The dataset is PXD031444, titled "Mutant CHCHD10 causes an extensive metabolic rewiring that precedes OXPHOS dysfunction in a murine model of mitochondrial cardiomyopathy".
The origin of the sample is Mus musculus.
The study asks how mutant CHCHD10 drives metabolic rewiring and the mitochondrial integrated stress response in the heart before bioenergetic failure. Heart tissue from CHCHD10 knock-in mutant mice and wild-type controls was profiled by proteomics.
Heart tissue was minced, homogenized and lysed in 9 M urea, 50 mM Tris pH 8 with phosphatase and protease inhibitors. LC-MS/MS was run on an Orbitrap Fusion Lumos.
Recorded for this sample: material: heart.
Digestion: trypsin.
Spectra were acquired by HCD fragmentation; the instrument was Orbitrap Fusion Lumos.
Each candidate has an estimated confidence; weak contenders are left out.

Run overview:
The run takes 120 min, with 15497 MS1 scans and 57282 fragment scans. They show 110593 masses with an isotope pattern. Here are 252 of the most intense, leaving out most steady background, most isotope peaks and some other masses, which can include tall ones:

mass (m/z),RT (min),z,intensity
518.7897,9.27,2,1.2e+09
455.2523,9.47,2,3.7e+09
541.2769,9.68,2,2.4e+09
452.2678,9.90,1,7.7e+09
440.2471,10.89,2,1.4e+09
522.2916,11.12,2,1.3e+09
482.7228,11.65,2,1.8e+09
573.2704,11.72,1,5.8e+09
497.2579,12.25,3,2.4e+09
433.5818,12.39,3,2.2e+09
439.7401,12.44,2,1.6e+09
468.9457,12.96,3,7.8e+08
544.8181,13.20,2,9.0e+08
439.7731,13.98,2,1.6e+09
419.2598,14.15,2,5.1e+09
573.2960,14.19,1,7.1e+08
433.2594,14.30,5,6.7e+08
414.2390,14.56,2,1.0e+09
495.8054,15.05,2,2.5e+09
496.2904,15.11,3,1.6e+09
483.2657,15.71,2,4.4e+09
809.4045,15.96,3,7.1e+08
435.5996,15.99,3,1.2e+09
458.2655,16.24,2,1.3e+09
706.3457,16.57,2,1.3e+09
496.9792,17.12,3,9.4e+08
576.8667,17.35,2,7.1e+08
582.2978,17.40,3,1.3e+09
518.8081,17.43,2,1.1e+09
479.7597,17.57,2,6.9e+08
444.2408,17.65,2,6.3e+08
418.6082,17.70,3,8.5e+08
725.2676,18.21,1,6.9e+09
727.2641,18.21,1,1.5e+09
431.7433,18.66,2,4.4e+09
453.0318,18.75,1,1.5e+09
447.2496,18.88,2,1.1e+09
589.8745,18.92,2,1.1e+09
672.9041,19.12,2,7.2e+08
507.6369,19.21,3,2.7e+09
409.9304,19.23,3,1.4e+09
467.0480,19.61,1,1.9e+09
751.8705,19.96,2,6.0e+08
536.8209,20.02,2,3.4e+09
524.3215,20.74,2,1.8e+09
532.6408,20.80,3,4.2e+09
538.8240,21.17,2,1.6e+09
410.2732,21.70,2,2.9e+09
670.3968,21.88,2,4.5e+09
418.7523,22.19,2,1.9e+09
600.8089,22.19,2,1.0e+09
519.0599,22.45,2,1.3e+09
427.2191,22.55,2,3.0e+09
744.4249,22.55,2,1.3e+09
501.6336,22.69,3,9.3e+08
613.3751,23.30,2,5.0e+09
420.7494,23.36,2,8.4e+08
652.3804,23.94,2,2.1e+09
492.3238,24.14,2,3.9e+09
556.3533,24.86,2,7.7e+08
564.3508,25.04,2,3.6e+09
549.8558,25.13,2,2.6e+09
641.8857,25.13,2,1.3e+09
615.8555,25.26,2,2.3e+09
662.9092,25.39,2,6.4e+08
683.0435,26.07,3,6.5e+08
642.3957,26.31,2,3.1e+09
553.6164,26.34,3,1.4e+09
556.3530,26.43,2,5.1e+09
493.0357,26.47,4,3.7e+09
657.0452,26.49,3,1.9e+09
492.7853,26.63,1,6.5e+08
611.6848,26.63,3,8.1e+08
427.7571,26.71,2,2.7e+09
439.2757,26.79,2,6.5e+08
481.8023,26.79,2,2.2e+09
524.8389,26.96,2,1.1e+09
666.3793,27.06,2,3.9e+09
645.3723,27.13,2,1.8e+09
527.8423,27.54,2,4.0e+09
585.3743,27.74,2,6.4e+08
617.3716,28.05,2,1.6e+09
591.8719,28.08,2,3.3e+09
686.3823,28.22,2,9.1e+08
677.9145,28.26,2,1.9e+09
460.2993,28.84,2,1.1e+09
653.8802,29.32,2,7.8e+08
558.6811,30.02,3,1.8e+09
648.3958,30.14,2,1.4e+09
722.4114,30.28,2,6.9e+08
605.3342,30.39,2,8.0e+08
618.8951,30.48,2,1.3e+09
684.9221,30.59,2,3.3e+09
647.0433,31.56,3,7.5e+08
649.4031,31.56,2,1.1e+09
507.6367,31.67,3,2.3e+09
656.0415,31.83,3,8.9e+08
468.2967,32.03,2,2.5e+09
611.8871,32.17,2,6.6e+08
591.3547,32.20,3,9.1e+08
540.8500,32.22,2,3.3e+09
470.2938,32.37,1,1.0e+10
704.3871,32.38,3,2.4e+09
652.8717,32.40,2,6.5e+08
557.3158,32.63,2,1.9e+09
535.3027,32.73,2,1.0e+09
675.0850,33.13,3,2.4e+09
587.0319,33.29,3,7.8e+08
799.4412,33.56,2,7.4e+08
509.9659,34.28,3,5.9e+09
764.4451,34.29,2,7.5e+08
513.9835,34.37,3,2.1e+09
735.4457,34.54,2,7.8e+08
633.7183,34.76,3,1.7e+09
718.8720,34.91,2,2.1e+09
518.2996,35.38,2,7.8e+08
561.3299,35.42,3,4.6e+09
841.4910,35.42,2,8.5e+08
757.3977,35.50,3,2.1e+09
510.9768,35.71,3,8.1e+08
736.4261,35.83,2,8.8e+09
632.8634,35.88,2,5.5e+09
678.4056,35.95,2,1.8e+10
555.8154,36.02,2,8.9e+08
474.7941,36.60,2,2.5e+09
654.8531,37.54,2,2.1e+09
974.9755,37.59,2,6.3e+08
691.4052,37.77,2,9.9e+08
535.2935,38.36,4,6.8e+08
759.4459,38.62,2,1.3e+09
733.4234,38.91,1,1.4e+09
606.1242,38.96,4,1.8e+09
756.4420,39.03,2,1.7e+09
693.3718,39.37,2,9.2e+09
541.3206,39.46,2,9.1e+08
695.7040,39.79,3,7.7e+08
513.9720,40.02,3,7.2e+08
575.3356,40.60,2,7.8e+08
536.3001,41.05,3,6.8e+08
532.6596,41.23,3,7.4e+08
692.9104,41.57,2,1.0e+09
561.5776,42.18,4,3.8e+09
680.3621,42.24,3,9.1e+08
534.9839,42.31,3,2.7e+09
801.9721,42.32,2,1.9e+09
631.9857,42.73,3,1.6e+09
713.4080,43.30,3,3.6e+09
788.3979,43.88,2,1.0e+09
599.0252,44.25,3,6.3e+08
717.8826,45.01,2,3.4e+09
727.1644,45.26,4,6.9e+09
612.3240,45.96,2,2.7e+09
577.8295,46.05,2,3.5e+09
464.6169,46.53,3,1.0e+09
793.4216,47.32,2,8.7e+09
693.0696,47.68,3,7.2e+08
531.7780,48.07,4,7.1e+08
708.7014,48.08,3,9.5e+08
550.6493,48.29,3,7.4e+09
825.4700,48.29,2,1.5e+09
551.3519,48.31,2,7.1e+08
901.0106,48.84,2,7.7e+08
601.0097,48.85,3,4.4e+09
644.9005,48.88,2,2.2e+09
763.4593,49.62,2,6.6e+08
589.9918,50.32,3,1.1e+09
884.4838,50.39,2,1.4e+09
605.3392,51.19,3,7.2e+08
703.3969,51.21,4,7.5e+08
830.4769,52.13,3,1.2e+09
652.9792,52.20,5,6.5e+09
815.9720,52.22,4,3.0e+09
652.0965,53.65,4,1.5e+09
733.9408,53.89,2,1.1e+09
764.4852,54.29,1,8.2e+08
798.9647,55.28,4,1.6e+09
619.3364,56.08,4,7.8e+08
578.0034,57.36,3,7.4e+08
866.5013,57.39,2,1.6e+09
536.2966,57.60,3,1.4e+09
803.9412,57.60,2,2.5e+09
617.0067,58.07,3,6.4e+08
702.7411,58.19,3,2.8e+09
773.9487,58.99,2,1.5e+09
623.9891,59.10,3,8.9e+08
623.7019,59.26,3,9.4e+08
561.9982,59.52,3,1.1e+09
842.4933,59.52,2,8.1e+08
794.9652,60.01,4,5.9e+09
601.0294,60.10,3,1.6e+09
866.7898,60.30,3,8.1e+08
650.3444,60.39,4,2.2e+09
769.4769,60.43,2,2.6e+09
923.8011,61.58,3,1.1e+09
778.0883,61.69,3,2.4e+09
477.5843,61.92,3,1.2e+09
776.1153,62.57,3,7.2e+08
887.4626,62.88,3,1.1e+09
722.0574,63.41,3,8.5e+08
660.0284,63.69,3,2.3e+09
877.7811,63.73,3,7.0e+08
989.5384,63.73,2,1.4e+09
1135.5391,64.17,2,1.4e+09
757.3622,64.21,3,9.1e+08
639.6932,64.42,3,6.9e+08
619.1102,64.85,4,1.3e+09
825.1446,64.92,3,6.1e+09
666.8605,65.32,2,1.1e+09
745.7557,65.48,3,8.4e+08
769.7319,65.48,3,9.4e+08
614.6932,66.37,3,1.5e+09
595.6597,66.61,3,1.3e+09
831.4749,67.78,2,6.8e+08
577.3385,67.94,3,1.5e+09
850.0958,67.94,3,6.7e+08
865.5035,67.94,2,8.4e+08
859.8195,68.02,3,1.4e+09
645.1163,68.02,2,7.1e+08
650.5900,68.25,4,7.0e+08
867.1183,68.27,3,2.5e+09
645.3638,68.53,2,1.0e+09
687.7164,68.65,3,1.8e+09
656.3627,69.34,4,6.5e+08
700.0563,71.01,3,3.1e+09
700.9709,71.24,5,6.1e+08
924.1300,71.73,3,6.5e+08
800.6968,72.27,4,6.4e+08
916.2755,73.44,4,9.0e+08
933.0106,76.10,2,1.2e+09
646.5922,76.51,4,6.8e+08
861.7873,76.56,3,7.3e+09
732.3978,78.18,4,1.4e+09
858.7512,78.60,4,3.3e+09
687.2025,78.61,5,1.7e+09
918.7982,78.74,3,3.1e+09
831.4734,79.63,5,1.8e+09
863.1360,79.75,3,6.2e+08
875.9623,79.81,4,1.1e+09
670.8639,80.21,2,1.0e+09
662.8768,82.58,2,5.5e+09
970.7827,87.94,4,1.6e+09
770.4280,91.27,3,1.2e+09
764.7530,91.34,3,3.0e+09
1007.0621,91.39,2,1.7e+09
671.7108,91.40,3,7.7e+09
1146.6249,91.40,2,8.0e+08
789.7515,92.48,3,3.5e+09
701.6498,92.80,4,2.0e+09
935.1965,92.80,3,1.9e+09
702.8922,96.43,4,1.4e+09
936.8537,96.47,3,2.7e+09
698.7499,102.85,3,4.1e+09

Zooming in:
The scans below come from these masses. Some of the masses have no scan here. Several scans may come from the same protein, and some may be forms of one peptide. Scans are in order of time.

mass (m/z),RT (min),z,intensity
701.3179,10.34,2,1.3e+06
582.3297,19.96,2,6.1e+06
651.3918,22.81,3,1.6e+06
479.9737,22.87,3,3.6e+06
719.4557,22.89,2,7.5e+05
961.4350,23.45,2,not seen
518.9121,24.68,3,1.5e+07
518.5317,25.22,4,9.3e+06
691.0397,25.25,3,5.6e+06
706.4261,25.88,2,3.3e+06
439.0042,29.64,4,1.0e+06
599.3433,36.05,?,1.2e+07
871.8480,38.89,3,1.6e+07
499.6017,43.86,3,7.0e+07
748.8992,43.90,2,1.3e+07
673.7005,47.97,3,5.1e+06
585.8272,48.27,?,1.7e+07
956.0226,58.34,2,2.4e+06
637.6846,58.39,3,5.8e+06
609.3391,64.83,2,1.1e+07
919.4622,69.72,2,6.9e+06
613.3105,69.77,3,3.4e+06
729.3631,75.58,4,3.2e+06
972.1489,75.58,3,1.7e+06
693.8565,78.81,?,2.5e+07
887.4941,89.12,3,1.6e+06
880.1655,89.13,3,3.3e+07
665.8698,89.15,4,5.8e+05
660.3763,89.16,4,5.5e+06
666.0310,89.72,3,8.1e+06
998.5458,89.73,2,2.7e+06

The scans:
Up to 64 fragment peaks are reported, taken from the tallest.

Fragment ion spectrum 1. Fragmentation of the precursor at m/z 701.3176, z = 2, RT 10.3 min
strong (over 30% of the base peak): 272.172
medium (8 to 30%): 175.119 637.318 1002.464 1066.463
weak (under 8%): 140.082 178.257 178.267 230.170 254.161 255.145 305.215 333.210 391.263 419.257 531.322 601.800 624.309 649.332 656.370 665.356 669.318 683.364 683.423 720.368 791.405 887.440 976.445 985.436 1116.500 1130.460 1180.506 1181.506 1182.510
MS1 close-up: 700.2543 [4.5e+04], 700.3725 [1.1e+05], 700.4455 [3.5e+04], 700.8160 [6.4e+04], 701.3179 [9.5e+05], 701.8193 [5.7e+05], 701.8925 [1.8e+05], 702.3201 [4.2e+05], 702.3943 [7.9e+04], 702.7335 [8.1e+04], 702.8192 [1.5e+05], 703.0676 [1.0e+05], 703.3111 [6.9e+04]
Identified fragments:
175.12: y1
254.16: y2-H2O
255.15: y2-NH3
272.17: y2
305.22: cleaved tag
391.26: a1
419.26: b1
649.33: b3-CH4SO
669.32: precursor-CH4SO 2+
720.37: b4-CH4SO
791.41: b5-CH4SO
1066.46: b7-CH4SO
1130.46: b7
Likeliest peptide: [+304.2071]-NM[+15.9949]M[+15.9949]AAC[+57.0215]DPR (prob. 0.90)

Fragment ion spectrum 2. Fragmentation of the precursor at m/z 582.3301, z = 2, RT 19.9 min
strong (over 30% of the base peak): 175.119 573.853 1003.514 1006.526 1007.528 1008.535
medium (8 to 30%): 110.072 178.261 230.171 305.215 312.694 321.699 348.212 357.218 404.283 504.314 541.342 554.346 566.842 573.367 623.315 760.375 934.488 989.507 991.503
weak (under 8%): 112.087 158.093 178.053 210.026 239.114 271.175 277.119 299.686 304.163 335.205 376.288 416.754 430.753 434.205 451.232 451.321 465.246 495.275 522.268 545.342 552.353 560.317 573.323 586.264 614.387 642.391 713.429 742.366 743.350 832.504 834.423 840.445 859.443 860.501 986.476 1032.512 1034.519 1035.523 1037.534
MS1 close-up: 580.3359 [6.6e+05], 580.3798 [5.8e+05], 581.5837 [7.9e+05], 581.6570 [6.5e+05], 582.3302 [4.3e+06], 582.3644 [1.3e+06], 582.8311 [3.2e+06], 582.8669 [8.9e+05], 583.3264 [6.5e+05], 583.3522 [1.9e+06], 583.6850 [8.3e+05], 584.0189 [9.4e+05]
Identified fragments:
110.07: immonium H
112.09: immonium R-NH3
158.09: y1-NH3
175.12: y1
304.16: y2
305.22: cleaved tag
348.21: b4-H2O 2+
357.22: b4 2+
376.29: a1
404.28: b1
430.75: b5 2+
434.21: y3-NH3
451.23: y3
495.28: b6 2+
522.27: y4
541.34: b2
573.32: precursor-H2O 2+
623.32: y5
642.39: b3
713.43: b4
742.37: y6-H2O
743.35: y6-NH3
760.38: y6
832.50: a5
860.50: b5
Likeliest peptide: [+304.2071]-VHTAFER (prob. 0.99)

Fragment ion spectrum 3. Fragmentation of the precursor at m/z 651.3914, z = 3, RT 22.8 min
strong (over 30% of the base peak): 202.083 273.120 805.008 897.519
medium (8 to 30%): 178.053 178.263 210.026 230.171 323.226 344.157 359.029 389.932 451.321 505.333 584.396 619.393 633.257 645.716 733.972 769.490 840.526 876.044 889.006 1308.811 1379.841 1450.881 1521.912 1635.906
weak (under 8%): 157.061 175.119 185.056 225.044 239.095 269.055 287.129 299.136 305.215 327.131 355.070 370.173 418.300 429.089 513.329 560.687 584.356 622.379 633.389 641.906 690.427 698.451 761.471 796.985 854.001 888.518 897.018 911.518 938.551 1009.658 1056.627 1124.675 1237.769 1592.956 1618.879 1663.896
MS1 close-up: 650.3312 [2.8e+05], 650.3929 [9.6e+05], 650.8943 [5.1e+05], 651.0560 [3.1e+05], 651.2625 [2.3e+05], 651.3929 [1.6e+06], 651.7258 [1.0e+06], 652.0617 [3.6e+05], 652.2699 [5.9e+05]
Identified fragments:
175.12: y1
305.22: cleaved tag
619.39: b6 2+
645.72: precursor-NH3 3+
690.43: b8 2+
1237.77: b6
1308.81: b7
1379.84: b8
1450.88: b9
Likeliest peptide: [+304.2071]-SVSQK[+304.2071]VAAAMPVR (prob. 0.90)

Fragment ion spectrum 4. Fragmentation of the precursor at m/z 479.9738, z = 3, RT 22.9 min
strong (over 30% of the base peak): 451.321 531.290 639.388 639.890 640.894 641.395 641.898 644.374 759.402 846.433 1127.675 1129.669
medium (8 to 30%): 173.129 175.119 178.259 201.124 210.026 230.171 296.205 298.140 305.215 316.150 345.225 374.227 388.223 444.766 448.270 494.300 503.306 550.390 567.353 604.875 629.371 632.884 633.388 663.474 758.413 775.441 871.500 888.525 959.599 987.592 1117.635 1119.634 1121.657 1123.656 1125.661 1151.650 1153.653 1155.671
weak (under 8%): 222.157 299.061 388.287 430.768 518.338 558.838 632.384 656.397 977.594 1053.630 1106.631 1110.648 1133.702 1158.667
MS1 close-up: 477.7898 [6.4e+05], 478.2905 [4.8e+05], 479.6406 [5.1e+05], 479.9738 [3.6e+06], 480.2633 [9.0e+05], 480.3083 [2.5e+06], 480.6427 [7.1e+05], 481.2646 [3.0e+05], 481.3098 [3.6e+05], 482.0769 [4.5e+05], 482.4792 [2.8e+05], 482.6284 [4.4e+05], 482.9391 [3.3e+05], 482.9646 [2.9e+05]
Identified fragments:
305.22: cleaved tag
388.22: b4 2+
444.77: b5 2+
451.32: y1
494.30: b6 2+
518.34: b2
550.39: y2
629.37: b3-NH3
663.47: y3
758.41: b4-NH3
775.44: b4
871.50: b5-NH3
888.53: b5
959.60: a6
977.59: y6
987.59: b6
Likeliest peptide: [+304.2071]-RGQELVK[+304.2071] (prob. 0.99)

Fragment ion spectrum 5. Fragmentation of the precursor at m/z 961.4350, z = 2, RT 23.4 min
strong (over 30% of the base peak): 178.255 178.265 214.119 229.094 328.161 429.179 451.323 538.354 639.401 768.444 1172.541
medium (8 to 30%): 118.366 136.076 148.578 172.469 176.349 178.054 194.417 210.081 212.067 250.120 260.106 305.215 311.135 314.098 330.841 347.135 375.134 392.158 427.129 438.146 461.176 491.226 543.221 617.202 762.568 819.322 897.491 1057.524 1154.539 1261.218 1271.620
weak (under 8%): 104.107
Identified fragments:
136.08: immonium Y
214.12: b2
229.09: int. NN
260.11: int. C[+57.0215]V
305.22: cleaved tag
311.14: b3-NH3
328.16: b3
375.13: int. C[+57.0215]VD
392.16: int. NNY
438.15: int. NYC[+57.0215]
451.32: y1
491.23: b4
538.35: y2
639.40: y3
768.44: y4
897.49: y5
1057.52: y6
1154.54: y7-H2O
1172.54: y7
1271.62: y8
Likeliest peptide: VNNYC[+57.0215]VDC[+57.0215]EETSK[+304.2071] (prob. 0.99)

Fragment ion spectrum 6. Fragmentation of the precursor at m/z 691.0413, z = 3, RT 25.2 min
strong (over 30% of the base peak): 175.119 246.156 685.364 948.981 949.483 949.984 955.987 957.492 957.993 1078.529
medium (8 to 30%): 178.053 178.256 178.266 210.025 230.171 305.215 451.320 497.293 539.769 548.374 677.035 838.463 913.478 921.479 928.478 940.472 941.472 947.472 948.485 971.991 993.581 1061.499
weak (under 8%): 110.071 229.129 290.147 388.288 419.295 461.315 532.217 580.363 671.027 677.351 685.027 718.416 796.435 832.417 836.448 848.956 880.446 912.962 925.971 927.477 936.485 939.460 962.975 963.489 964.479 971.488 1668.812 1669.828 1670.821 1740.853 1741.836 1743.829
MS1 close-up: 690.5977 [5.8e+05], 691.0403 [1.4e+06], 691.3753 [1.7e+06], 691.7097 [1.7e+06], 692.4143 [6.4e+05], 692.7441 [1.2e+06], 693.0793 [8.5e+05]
Identified fragments:
175.12: y1
229.13: y2-NH3
246.16: y2
305.22: cleaved tag
461.32: b1
497.29: y5 2+
539.77: b6 2+
677.35: y8 2+
685.36: precursor-NH3 3+
718.42: b3
848.96: b8 2+
913.48: b9 2+
993.58: y5
1061.50: b6-NH3
1078.53: b6
Likeliest peptide: [+304.2071]-RQEMNDK[+304.2071]WEAR (prob. 0.99)

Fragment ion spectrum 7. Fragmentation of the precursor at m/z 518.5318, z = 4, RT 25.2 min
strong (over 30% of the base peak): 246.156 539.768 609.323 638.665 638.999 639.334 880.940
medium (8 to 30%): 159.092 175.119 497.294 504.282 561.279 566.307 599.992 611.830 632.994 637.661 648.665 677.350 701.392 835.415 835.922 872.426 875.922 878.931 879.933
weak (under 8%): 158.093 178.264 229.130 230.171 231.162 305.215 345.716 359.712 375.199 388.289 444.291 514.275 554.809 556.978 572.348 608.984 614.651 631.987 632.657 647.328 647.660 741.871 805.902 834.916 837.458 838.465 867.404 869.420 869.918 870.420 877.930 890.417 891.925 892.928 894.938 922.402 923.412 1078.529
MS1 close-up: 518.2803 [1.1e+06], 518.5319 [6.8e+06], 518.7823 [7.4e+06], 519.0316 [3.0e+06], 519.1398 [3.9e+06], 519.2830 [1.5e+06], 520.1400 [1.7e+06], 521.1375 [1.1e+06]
Same neutral mass as scan 6, at another charge and at about the same time. Shared peaks include that scan's b6, b6 2+, y1, y2, y5 2+ and y8 2+.
Identified fragments:
158.09: y1-NH3
159.09: immonium W
175.12: y1
229.13: y2-NH3
231.16: b1 2+
246.16: y2
305.22: cleaved tag
359.71: b3 2+
375.20: y3
497.29: y5 2+
504.28: b7 3+
514.28: precursor-NH3 4+
539.77: b6 2+
554.81: y6 2+
561.28: y4
566.31: b8 3+
572.35: b2-NH3
609.32: b9 3+
611.83: y7 2+
677.35: y8 2+
701.39: b3-NH3
741.87: y9 2+
805.90: y10 2+
1078.53: b6
Likeliest peptide: [+304.2071]-RQEMNDK[+304.2071]WEAR (prob. 0.99)

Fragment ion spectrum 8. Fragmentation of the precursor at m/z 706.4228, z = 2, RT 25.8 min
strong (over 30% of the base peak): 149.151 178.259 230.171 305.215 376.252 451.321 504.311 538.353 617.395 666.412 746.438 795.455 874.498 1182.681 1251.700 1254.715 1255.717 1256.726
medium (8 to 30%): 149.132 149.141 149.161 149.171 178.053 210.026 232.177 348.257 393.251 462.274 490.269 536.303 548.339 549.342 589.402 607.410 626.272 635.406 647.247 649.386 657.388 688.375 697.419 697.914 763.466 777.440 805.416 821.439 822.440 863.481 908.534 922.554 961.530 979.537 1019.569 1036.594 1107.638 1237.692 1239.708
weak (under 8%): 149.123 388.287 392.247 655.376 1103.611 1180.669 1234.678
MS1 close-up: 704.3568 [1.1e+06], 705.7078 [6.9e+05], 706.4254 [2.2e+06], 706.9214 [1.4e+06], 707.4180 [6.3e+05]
Identified fragments:
305.22: cleaved tag
348.26: a1
376.25: b1
451.32: y1
504.31: b2
538.35: y2
589.40: a3
617.40: b3
649.39: y3-NH3
666.41: y3
697.42: precursor-H2O 2+
697.91: precursor-NH3 2+
746.44: b4
777.44: y4-H2O
795.46: y4
874.50: b5
908.53: y5
961.53: b6
1019.57: y6-NH3
1036.59: y6
Likeliest peptide: [+304.2071]-AQLEQSK[+304.2071] (prob. 0.99)

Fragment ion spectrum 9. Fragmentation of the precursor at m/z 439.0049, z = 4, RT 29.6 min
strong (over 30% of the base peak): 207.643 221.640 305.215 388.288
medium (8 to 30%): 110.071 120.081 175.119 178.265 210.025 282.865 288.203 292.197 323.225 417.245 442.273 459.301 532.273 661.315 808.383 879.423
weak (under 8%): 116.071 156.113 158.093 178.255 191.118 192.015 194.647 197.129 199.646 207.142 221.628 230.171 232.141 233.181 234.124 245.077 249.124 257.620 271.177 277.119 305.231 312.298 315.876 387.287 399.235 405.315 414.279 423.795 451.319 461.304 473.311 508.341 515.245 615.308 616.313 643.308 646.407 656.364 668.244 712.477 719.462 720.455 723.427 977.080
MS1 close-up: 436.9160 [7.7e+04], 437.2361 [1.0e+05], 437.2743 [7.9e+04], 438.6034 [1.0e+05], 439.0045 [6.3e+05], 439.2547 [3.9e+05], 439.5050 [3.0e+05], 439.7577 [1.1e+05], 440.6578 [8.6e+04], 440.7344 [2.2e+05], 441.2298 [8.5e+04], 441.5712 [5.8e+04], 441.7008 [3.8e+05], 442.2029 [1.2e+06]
Identified fragments:
110.07: immonium H
120.08: immonium F
158.09: y1-NH3
175.12: y1
221.64: b1 2+
245.08: int. ED
249.12: int. FE-CO
271.18: y2-NH3
277.12: int. FE
288.20: y2
292.20: b2 3+
305.22: cleaved tag
315.88: b3 3+
399.24: y3-H2O
414.28: a1
417.25: y3
442.27: b1
473.31: b3 2+
515.25: y4-NH3
532.27: y4
643.31: y5-H2O
656.36: y8 2+
661.32: y5
808.38: y6
879.42: y7
Likeliest peptide: [+304.2071]-HK[+304.2071]AFEDELR (prob. 0.99)

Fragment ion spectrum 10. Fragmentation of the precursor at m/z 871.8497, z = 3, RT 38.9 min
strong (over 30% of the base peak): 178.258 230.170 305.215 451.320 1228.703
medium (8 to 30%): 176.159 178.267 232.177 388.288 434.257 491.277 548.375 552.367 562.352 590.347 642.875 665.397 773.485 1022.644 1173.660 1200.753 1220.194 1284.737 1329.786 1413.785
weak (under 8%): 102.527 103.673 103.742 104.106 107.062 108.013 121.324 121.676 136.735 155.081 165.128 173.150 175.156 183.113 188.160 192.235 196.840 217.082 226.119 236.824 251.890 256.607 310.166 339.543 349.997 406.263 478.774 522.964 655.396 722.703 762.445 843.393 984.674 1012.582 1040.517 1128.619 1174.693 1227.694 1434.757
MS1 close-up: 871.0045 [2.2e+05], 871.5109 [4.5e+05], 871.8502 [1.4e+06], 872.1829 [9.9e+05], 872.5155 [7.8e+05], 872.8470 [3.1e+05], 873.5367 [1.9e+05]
Identified fragments:
305.22: cleaved tag
406.26: a1
434.26: b1
451.32: y1
491.28: b2
552.37: y2
562.35: a3
590.35: b3
642.88: b6 2+
665.40: y6 2+
984.67: y3
1022.64: b4
1200.75: y5
1284.74: b6
1329.79: y6
1413.79: b7
Likeliest peptide: [+304.2071]-EGVK[+304.2071]FDESEK[+304.2071]TK[+304.2071] (prob. 0.99)

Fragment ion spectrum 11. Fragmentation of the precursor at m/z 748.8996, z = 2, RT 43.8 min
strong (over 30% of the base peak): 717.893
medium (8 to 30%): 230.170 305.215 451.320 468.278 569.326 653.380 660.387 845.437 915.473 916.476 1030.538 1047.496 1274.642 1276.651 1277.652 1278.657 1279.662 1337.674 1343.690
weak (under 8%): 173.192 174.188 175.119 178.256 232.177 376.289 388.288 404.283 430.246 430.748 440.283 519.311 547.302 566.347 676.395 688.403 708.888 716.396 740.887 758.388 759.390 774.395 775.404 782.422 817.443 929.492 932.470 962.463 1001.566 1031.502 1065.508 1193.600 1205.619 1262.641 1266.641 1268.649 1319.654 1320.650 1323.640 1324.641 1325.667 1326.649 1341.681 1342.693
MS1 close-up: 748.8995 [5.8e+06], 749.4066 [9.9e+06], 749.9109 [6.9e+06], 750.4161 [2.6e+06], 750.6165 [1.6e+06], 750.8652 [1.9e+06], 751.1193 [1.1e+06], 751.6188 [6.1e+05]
Identified fragments:
175.12: y1
305.22: cleaved tag
376.29: a1
404.28: b1
547.30: y4
660.39: y5
758.39: y6-NH3
915.47: y8-CH4SO
Likeliest peptide: [+304.2071]-VNGM[+15.9949]DILC[+57.0215]VR (prob. 0.90)

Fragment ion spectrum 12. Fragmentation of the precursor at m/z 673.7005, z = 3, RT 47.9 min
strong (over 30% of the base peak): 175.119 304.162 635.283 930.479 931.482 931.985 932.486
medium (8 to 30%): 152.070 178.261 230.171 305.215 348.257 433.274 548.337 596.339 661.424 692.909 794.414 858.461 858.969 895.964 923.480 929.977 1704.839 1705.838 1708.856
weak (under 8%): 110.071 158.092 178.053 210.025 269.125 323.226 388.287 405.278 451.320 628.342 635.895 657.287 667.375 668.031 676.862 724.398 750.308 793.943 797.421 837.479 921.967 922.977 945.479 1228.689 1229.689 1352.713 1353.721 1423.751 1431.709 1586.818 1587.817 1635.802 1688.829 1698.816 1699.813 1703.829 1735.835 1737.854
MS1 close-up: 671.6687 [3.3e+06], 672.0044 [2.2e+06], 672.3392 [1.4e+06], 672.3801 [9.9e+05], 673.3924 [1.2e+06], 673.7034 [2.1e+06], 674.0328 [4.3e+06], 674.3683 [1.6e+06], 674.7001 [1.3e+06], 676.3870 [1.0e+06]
Identified fragments:
158.09: y1-NH3
175.12: y1
304.16: y2
305.22: cleaved tag
405.28: a1
433.27: b1
596.34: b2
635.28: y5
661.42: int. LK[+304.2071]D
667.38: b3
668.03: precursor-NH3 3+
676.86: y9 2+
692.91: b7 2+
724.40: b4
750.31: y6
793.94: b9 2+
837.48: b5
858.46: b10 2+
858.97: b10 2+ iso1
1352.71: y9
1353.72: y9 iso1
1423.75: y10
1586.82: y11
1587.82: y11 iso1
Likeliest peptide: [+304.2071]-QYAGLK[+304.2071]DMAEER (prob. 0.99)

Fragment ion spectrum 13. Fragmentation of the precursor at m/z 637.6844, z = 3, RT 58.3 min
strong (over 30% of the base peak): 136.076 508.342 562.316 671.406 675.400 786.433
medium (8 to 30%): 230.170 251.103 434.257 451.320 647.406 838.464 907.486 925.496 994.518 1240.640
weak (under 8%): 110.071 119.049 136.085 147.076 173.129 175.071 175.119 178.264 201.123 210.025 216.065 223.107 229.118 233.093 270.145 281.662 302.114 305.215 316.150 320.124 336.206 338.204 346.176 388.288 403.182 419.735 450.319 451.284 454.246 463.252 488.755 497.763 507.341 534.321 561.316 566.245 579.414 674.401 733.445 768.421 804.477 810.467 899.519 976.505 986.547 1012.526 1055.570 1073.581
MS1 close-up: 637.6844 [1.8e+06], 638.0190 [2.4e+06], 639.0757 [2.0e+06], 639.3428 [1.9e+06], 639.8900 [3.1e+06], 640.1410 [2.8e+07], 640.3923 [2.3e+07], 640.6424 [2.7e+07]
Identified fragments:
136.08: immonium Y
147.08: int. SS-CO
173.13: int. SL-CO
175.07: int. SS
201.12: int. SL
223.11: int. YS-CO
229.12: int. LD
233.09: int. YS-H2O
251.10: int. YS
305.22: cleaved tag
316.15: int. SLD
336.21: y3 2+
403.18: int. SSLD
434.26: b1
451.32: y1
508.34: y2
534.32: a2
562.32: b2
647.41: a3
671.41: y3
675.40: b3
768.42: y4-H2O
786.43: y4
810.47: a4
838.46: b4
899.52: y5
907.49: b5-H2O
925.50: b5
986.55: y6
994.52: b6-H2O
1012.53: b6
1055.57: y7-H2O
1073.58: y7
1240.64: b8
Likeliest peptide: [+304.2071]-EQIYSSLDYGK[+304.2071] (prob. 0.99)

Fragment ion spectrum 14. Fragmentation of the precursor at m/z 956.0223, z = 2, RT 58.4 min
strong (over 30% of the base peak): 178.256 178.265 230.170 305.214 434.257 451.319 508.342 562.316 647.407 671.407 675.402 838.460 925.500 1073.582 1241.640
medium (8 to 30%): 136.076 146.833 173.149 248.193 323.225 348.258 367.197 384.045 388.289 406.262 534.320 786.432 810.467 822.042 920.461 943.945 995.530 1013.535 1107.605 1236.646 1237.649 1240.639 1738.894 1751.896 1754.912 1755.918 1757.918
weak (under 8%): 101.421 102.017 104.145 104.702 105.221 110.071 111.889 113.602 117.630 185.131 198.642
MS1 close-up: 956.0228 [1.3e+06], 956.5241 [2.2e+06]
Same neutral mass as scan 13, in a different charge state and at about the same time. The peaks in common include that scan's b4, b5, b8, y1, y2, y3, y4 and y7.
Identified fragments:
136.08: immonium Y
305.21: cleaved tag
406.26: a1
434.26: b1
451.32: y1
508.34: y2
534.32: a2
562.32: b2
647.41: a3
671.41: y3
675.40: b3
786.43: y4
810.47: a4
838.46: b4
925.50: b5
1073.58: y7
1107.61: b7-H2O
1236.65: y8
1240.64: b8
1241.64: b8 iso1
Likeliest peptide: [+304.2071]-EQIYSSLDYGK[+304.2071] (prob. 0.99)

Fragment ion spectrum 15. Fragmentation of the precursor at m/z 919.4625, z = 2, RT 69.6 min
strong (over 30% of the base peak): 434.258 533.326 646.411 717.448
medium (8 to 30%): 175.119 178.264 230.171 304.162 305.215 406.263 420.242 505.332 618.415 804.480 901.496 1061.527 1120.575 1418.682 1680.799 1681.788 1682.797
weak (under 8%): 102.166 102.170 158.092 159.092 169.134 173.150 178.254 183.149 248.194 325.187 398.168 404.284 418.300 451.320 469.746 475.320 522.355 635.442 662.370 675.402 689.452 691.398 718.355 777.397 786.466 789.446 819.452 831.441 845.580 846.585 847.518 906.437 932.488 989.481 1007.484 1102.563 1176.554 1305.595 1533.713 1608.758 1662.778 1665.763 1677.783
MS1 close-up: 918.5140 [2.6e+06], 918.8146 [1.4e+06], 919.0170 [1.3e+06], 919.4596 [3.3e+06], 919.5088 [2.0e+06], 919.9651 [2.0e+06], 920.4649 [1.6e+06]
Identified fragments:
158.09: y1-NH3
159.09: immonium W
175.12: y1
304.16: y2
305.22: cleaved tag
420.24: b1
505.33: a2
533.33: b2
662.37: b3
718.36: y5
777.40: b4
831.44: y6
906.44: b5
932.49: y7
989.48: b6-H2O
1007.48: b6
1061.53: y8
1102.56: b7-H2O
1120.58: b7
1176.55: y9
1305.60: y10
1418.68: y11
Likeliest peptide: [+304.2071]-DLEDETLWVEER (prob. 0.99)

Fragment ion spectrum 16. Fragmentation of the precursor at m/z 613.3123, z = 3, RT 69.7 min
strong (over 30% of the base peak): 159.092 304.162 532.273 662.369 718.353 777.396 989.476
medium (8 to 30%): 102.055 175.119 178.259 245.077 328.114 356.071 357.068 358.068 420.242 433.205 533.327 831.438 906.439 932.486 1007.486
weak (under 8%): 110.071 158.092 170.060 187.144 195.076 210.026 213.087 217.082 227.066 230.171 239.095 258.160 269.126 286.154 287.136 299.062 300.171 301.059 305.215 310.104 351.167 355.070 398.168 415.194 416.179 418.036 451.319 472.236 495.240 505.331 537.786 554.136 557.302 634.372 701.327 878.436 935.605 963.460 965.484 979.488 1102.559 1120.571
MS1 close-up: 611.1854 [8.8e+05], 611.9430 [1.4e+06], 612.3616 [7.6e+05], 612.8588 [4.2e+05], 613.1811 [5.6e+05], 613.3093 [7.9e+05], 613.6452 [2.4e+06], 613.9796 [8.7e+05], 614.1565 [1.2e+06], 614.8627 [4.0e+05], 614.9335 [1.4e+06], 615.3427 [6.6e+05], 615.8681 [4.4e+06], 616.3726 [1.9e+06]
Same neutral mass as scan 15, at another charge and at about the same time. The peaks in common include that scan's b5, b6, b7, y1, y2, y5, y6 and y7.
Identified fragments:
102.06: immonium E
158.09: y1-NH3
159.09: immonium W
175.12: y1
217.08: int. ED-CO
227.07: int. ED-H2O
245.08: int. ED
286.15: y2-H2O
287.14: y2-NH3
300.17: int. LW
304.16: y2
305.22: cleaved tag
351.17: y5-NH3 2+
415.19: y3-H2O
416.18: y3-NH3
420.24: b1
433.21: y3
505.33: a2
532.27: y4
533.33: b2
634.37: a3
662.37: b3
701.33: y5-NH3
718.35: y5
777.40: b4
831.44: y6
906.44: b5
932.49: y7
979.49: a6
989.48: b6-H2O
1007.49: b6
1102.56: b7-H2O
1120.57: b7
Likeliest peptide: [+304.2071]-DLEDETLWVEER (prob. 0.99)

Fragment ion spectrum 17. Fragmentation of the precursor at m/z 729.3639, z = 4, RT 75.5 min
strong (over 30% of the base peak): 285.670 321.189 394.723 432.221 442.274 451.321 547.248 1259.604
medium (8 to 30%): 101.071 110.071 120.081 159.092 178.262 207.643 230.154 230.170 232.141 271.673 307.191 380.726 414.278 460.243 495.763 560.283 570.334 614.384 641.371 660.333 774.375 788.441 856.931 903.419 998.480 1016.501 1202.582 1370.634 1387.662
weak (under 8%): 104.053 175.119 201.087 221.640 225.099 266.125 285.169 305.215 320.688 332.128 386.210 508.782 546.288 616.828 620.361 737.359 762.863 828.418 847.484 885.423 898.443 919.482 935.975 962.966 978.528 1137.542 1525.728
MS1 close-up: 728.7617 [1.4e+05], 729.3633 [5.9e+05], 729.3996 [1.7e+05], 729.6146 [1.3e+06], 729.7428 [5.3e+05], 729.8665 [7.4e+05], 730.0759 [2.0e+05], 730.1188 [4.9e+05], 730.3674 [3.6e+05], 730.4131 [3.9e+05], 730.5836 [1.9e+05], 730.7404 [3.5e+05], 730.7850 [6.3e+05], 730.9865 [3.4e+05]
Identified fragments:
101.07: immonium Q
104.05: immonium M
110.07: immonium H
120.08: immonium F
159.09: immonium W
175.12: y1
201.09: int. AE
221.64: b1 2+
225.10: int. SH
232.14: y2
266.13: int. HQ
285.67: b2 2+
305.22: cleaved tag
321.19: b3 2+
332.13: int. MAE
386.21: b4-NH3 2+
394.72: b4 2+
414.28: a1
432.22: y4
442.27: b1
460.24: b5 2+
495.76: b6 2+
547.25: y5
560.28: b7 2+
570.33: b2
616.83: b8 2+
641.37: b3
660.33: y6
762.86: y13 2+
774.38: y7
788.44: b4
828.42: b12 2+
856.93: b13 2+
898.44: y16 2+
903.42: y8
919.48: b5
962.97: y17 2+
998.48: y18 2+
1016.50: y9
1137.54: y20 2+
1202.58: y10
1259.60: y11
1387.66: y12
Likeliest peptide: [+304.2071]-HQAFMAELASHQGWLENIDAEGR (prob. 0.99)

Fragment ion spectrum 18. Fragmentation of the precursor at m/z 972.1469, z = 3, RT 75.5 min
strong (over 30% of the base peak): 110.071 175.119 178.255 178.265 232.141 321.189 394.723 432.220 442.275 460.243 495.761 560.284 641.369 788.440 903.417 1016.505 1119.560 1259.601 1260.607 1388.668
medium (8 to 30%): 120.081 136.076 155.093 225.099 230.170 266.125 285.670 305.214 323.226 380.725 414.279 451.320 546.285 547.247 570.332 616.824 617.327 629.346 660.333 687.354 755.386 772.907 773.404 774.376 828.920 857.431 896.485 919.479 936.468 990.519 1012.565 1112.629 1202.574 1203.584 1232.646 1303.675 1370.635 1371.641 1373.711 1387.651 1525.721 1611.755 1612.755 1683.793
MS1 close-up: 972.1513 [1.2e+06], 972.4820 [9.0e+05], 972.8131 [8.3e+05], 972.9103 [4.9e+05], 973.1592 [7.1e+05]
Same neutral mass as scan 17, at another charge and at about the same time. Recurring here: that scan's y5, y6, y7, y8, y9, y10, y11 and y12.
Identified fragments:
110.07: immonium H
120.08: immonium F
175.12: y1
225.10: int. SH
232.14: y2
266.13: int. HQ
285.67: b2 2+
305.21: cleaved tag
321.19: b3 2+
394.72: b4 2+
414.28: a1
432.22: y4
442.28: b1
460.24: b5 2+
495.76: b6 2+
547.25: y5
560.28: b7 2+
570.33: b2
616.82: b8 2+
617.33: b8 2+ iso1
641.37: b3
660.33: y6
755.39: b11-H2O 2+
774.38: y7
788.44: b4
903.42: y8
919.48: b5
990.52: b6
1016.51: y9
1119.56: b7
1202.57: y10
1203.58: y10 iso1
1232.65: b8
1259.60: y11
1260.61: y11 iso1
1303.68: b9
1387.65: y12
1611.76: y14
Likeliest peptide: [+304.2071]-HQAFMAELASHQGWLENIDAEGR (prob. 0.99)

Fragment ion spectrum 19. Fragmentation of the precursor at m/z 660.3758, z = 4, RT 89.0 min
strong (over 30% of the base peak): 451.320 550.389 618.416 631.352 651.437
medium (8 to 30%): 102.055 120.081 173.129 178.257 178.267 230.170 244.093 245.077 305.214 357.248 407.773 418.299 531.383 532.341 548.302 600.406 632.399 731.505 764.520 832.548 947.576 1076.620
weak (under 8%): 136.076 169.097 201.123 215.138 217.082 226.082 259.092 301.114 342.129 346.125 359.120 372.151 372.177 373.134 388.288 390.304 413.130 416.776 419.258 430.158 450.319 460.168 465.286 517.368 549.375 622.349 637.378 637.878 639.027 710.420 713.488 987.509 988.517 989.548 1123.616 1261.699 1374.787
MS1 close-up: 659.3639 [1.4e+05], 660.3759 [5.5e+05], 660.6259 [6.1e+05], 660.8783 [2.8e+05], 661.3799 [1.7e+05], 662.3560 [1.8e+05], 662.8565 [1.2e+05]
Identified fragments:
102.06: immonium E
173.13: int. IS-CO
201.12: int. IS
215.14: int. LT
217.08: int. TD
226.08: int. EN-H2O
244.09: int. EN
245.08: int. DE
259.09: int. EE
301.11: int. GNE
305.21: cleaved tag
346.13: int. TDE
359.12: int. DEN
372.15: int. AGNE
372.18: int. EEL
373.13: int. NEE
390.30: a1
418.30: b1
430.16: int. DENA
451.32: y1
460.17: int. TDEN
531.38: b2
550.39: y2
600.41: b3-H2O
618.42: b3
651.44: y3
713.49: b4-H2O
731.51: b4
764.52: y4
832.55: b5
947.58: b6
1076.62: b7
1261.70: b9
1374.79: b10
Likeliest peptide: [+304.2071]-LISLTDENALAGNEELTVK[+304.2071] (prob. 0.99)

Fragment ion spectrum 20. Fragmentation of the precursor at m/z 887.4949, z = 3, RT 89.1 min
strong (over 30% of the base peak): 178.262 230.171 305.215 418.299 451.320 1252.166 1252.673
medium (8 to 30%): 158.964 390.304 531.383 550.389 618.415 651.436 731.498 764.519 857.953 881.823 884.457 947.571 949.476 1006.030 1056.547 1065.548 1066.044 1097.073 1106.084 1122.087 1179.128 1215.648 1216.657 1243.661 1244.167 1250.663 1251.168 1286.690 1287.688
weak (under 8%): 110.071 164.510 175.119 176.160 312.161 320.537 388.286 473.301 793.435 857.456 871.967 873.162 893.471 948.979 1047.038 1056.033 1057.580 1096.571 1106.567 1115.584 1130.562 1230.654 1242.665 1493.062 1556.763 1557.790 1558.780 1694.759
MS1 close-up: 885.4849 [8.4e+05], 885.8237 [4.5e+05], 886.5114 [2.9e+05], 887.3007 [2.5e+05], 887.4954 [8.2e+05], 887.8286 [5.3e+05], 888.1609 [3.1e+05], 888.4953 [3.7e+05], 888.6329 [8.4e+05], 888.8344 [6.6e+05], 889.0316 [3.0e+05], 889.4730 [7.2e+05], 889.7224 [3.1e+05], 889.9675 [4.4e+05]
Compared with scan 19, the neutral mass is about 21.99 Da heavier. Shared peaks include that scan's b2, b3, b4, b6, y1, y2, y3 and y4.
Identified fragments:
305.22: cleaved tag
390.30: a1
418.30: b1
451.32: y1
531.38: b2
550.39: y2
618.42: b3
651.44: y3
731.50: b4
764.52: y4
857.46: y13 2+
881.82: precursor-NH3 3+
947.57: b6
1056.55: y17-H2O 2+
1065.55: y17 2+
1066.04: y17 2+ iso1
1122.09: y18 2+
1215.65: y8
1286.69: y9
1287.69: y9 iso1
Likeliest peptide: [+304.2071]-LISLTDENALAGNEELTVK[+304.2071] plus a sodium ion in place of a proton (+21.982 Da), site not determined (prob. 0.90)

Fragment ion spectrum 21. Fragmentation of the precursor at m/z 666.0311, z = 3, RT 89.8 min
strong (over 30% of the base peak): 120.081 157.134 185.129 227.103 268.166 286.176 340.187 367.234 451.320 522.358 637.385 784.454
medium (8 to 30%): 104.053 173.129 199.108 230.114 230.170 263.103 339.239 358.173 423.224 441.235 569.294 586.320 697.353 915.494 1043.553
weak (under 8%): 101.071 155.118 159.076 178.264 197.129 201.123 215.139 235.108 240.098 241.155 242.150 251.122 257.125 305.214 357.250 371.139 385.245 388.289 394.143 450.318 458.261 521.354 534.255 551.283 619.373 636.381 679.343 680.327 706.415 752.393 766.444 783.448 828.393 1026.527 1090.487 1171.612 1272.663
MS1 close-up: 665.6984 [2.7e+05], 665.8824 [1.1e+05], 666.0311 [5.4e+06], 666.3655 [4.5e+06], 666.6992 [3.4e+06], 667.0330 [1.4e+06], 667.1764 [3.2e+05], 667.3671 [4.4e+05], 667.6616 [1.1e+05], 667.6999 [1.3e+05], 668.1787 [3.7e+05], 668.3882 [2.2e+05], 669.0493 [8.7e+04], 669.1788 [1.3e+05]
Identified fragments:
101.07: immonium Q
104.05: immonium M
120.08: immonium F
157.13: a2
173.13: int. TV-CO
185.13: b2
197.13: int. VP
199.11: int. PE-CO
201.12: int. TV
215.14: int. LT
227.10: int. PE
230.11: int. TQ
235.11: int. FD-CO
257.13: int. QQ
263.10: int. FD
268.17: b3-H2O
286.18: b3
305.21: cleaved tag
340.19: int. PEL
357.25: a4
358.17: int. TQQ
367.23: b4-H2O
385.25: b4
394.14: int. MFD
441.24: int. PELT
451.32: y1
522.36: y2
569.29: int. PELTQ
619.37: y3-H2O
637.39: y3
697.35: int. PELTQQ
706.42: b7-H2O
766.44: y4-H2O
784.45: y4
915.49: y5
1026.53: y6-NH3
1043.55: y6
1171.61: y7
1272.66: y8
Likeliest peptide: ALTVPELTQQMFDAK[+304.2071] (prob. 0.99)

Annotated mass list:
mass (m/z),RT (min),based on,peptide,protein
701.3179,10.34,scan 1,[+304.2071]-NM[+15.9949]M[+15.9949]AAC[+57.0215]DPR,Tubb4b (or a close relative)
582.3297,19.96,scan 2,[+304.2071]-VHTAFER,Sptb
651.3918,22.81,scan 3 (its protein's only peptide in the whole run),[+304.2071]-SVSQK[+304.2071]VAAAMPVR,Snw1 (rests on one peptide)
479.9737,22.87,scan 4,[+304.2071]-RGQELVK[+304.2071],Sptb
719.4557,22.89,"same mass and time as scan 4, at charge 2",[+304.2071]-RGQELVK[+304.2071],Sptb
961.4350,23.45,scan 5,VNNYC[+57.0215]VDC[+57.0215]EETSK[+304.2071],Sptb
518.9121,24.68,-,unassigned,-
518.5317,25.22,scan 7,[+304.2071]-RQEMNDK[+304.2071]WEAR,Sptb
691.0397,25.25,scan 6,[+304.2071]-RQEMNDK[+304.2071]WEAR,Sptb
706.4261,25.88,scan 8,[+304.2071]-AQLEQSK[+304.2071],Sptb
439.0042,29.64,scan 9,[+304.2071]-HK[+304.2071]AFEDELR,Sptb
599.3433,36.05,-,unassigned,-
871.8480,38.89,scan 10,[+304.2071]-EGVK[+304.2071]FDESEK[+304.2071]TK[+304.2071],Hsp90b1
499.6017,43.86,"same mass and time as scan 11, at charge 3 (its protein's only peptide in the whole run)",[+304.2071]-VNGM[+15.9949]DILC[+57.0215]VR,Pdha2 (rests on one peptide)
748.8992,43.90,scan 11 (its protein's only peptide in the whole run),[+304.2071]-VNGM[+15.9949]DILC[+57.0215]VR,Pdha2 (rests on one peptide)
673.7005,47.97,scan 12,[+304.2071]-QYAGLK[+304.2071]DMAEER,Sptb
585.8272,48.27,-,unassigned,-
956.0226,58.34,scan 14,[+304.2071]-EQIYSSLDYGK[+304.2071],Sptb
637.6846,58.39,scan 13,[+304.2071]-EQIYSSLDYGK[+304.2071],Sptb
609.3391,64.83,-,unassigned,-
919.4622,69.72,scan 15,[+304.2071]-DLEDETLWVEER,Sptb
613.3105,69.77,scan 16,[+304.2071]-DLEDETLWVEER,Sptb
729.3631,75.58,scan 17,[+304.2071]-HQAFMAELASHQGWLENIDAEGR,Sptb
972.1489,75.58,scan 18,[+304.2071]-HQAFMAELASHQGWLENIDAEGR,Sptb
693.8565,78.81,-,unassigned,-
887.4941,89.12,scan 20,[+304.2071]-LISLTDENALAGNEELTVK[+304.2071] with a sodium ion in place of a proton (+21.982 Da); the site is not settled,Hsp90b1
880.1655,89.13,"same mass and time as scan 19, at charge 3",[+304.2071]-LISLTDENALAGNEELTVK[+304.2071],Hsp90b1
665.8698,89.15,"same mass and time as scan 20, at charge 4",[+304.2071]-LISLTDENALAGNEELTVK[+304.2071] with a sodium ion in place of a proton (+21.982 Da); the site is not settled,Hsp90b1
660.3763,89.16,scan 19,[+304.2071]-LISLTDENALAGNEELTVK[+304.2071],Hsp90b1
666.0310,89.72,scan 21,ALTVPELTQQMFDAK[+304.2071],Tubb4b (or a close relative)
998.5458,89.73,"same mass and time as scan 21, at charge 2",ALTVPELTQQMFDAK[+304.2071],Tubb4b (or a close relative)

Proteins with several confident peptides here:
- Scans 1 and 21: 2 peptides of Tubulin beta-4B chain (Tubb4b, P68372). These scans cover residues 283-306 of its 445 residues. Each could also come from a close relative.
- Scans 2, 4, 5, 6, 7, 8, 9, 12, 13, 14, 15, 16, 17 and 18: 10 peptides of Spectrin beta chain, erythrocytic (Sptb, P15508). These scans cover residues 623-629, 649-659, 671-679, 948-960, 1307-1329, 1478-1489, 1532-1538, 1663-1674, 1828-1834 and 1982-1992 of its 2128 residues.
- Scans 10, 19 and 20: 2 peptides of Endoplasmin (Hsp90b1, P08113). These scans cover residues 117-135 and 594-605 of its 802 residues.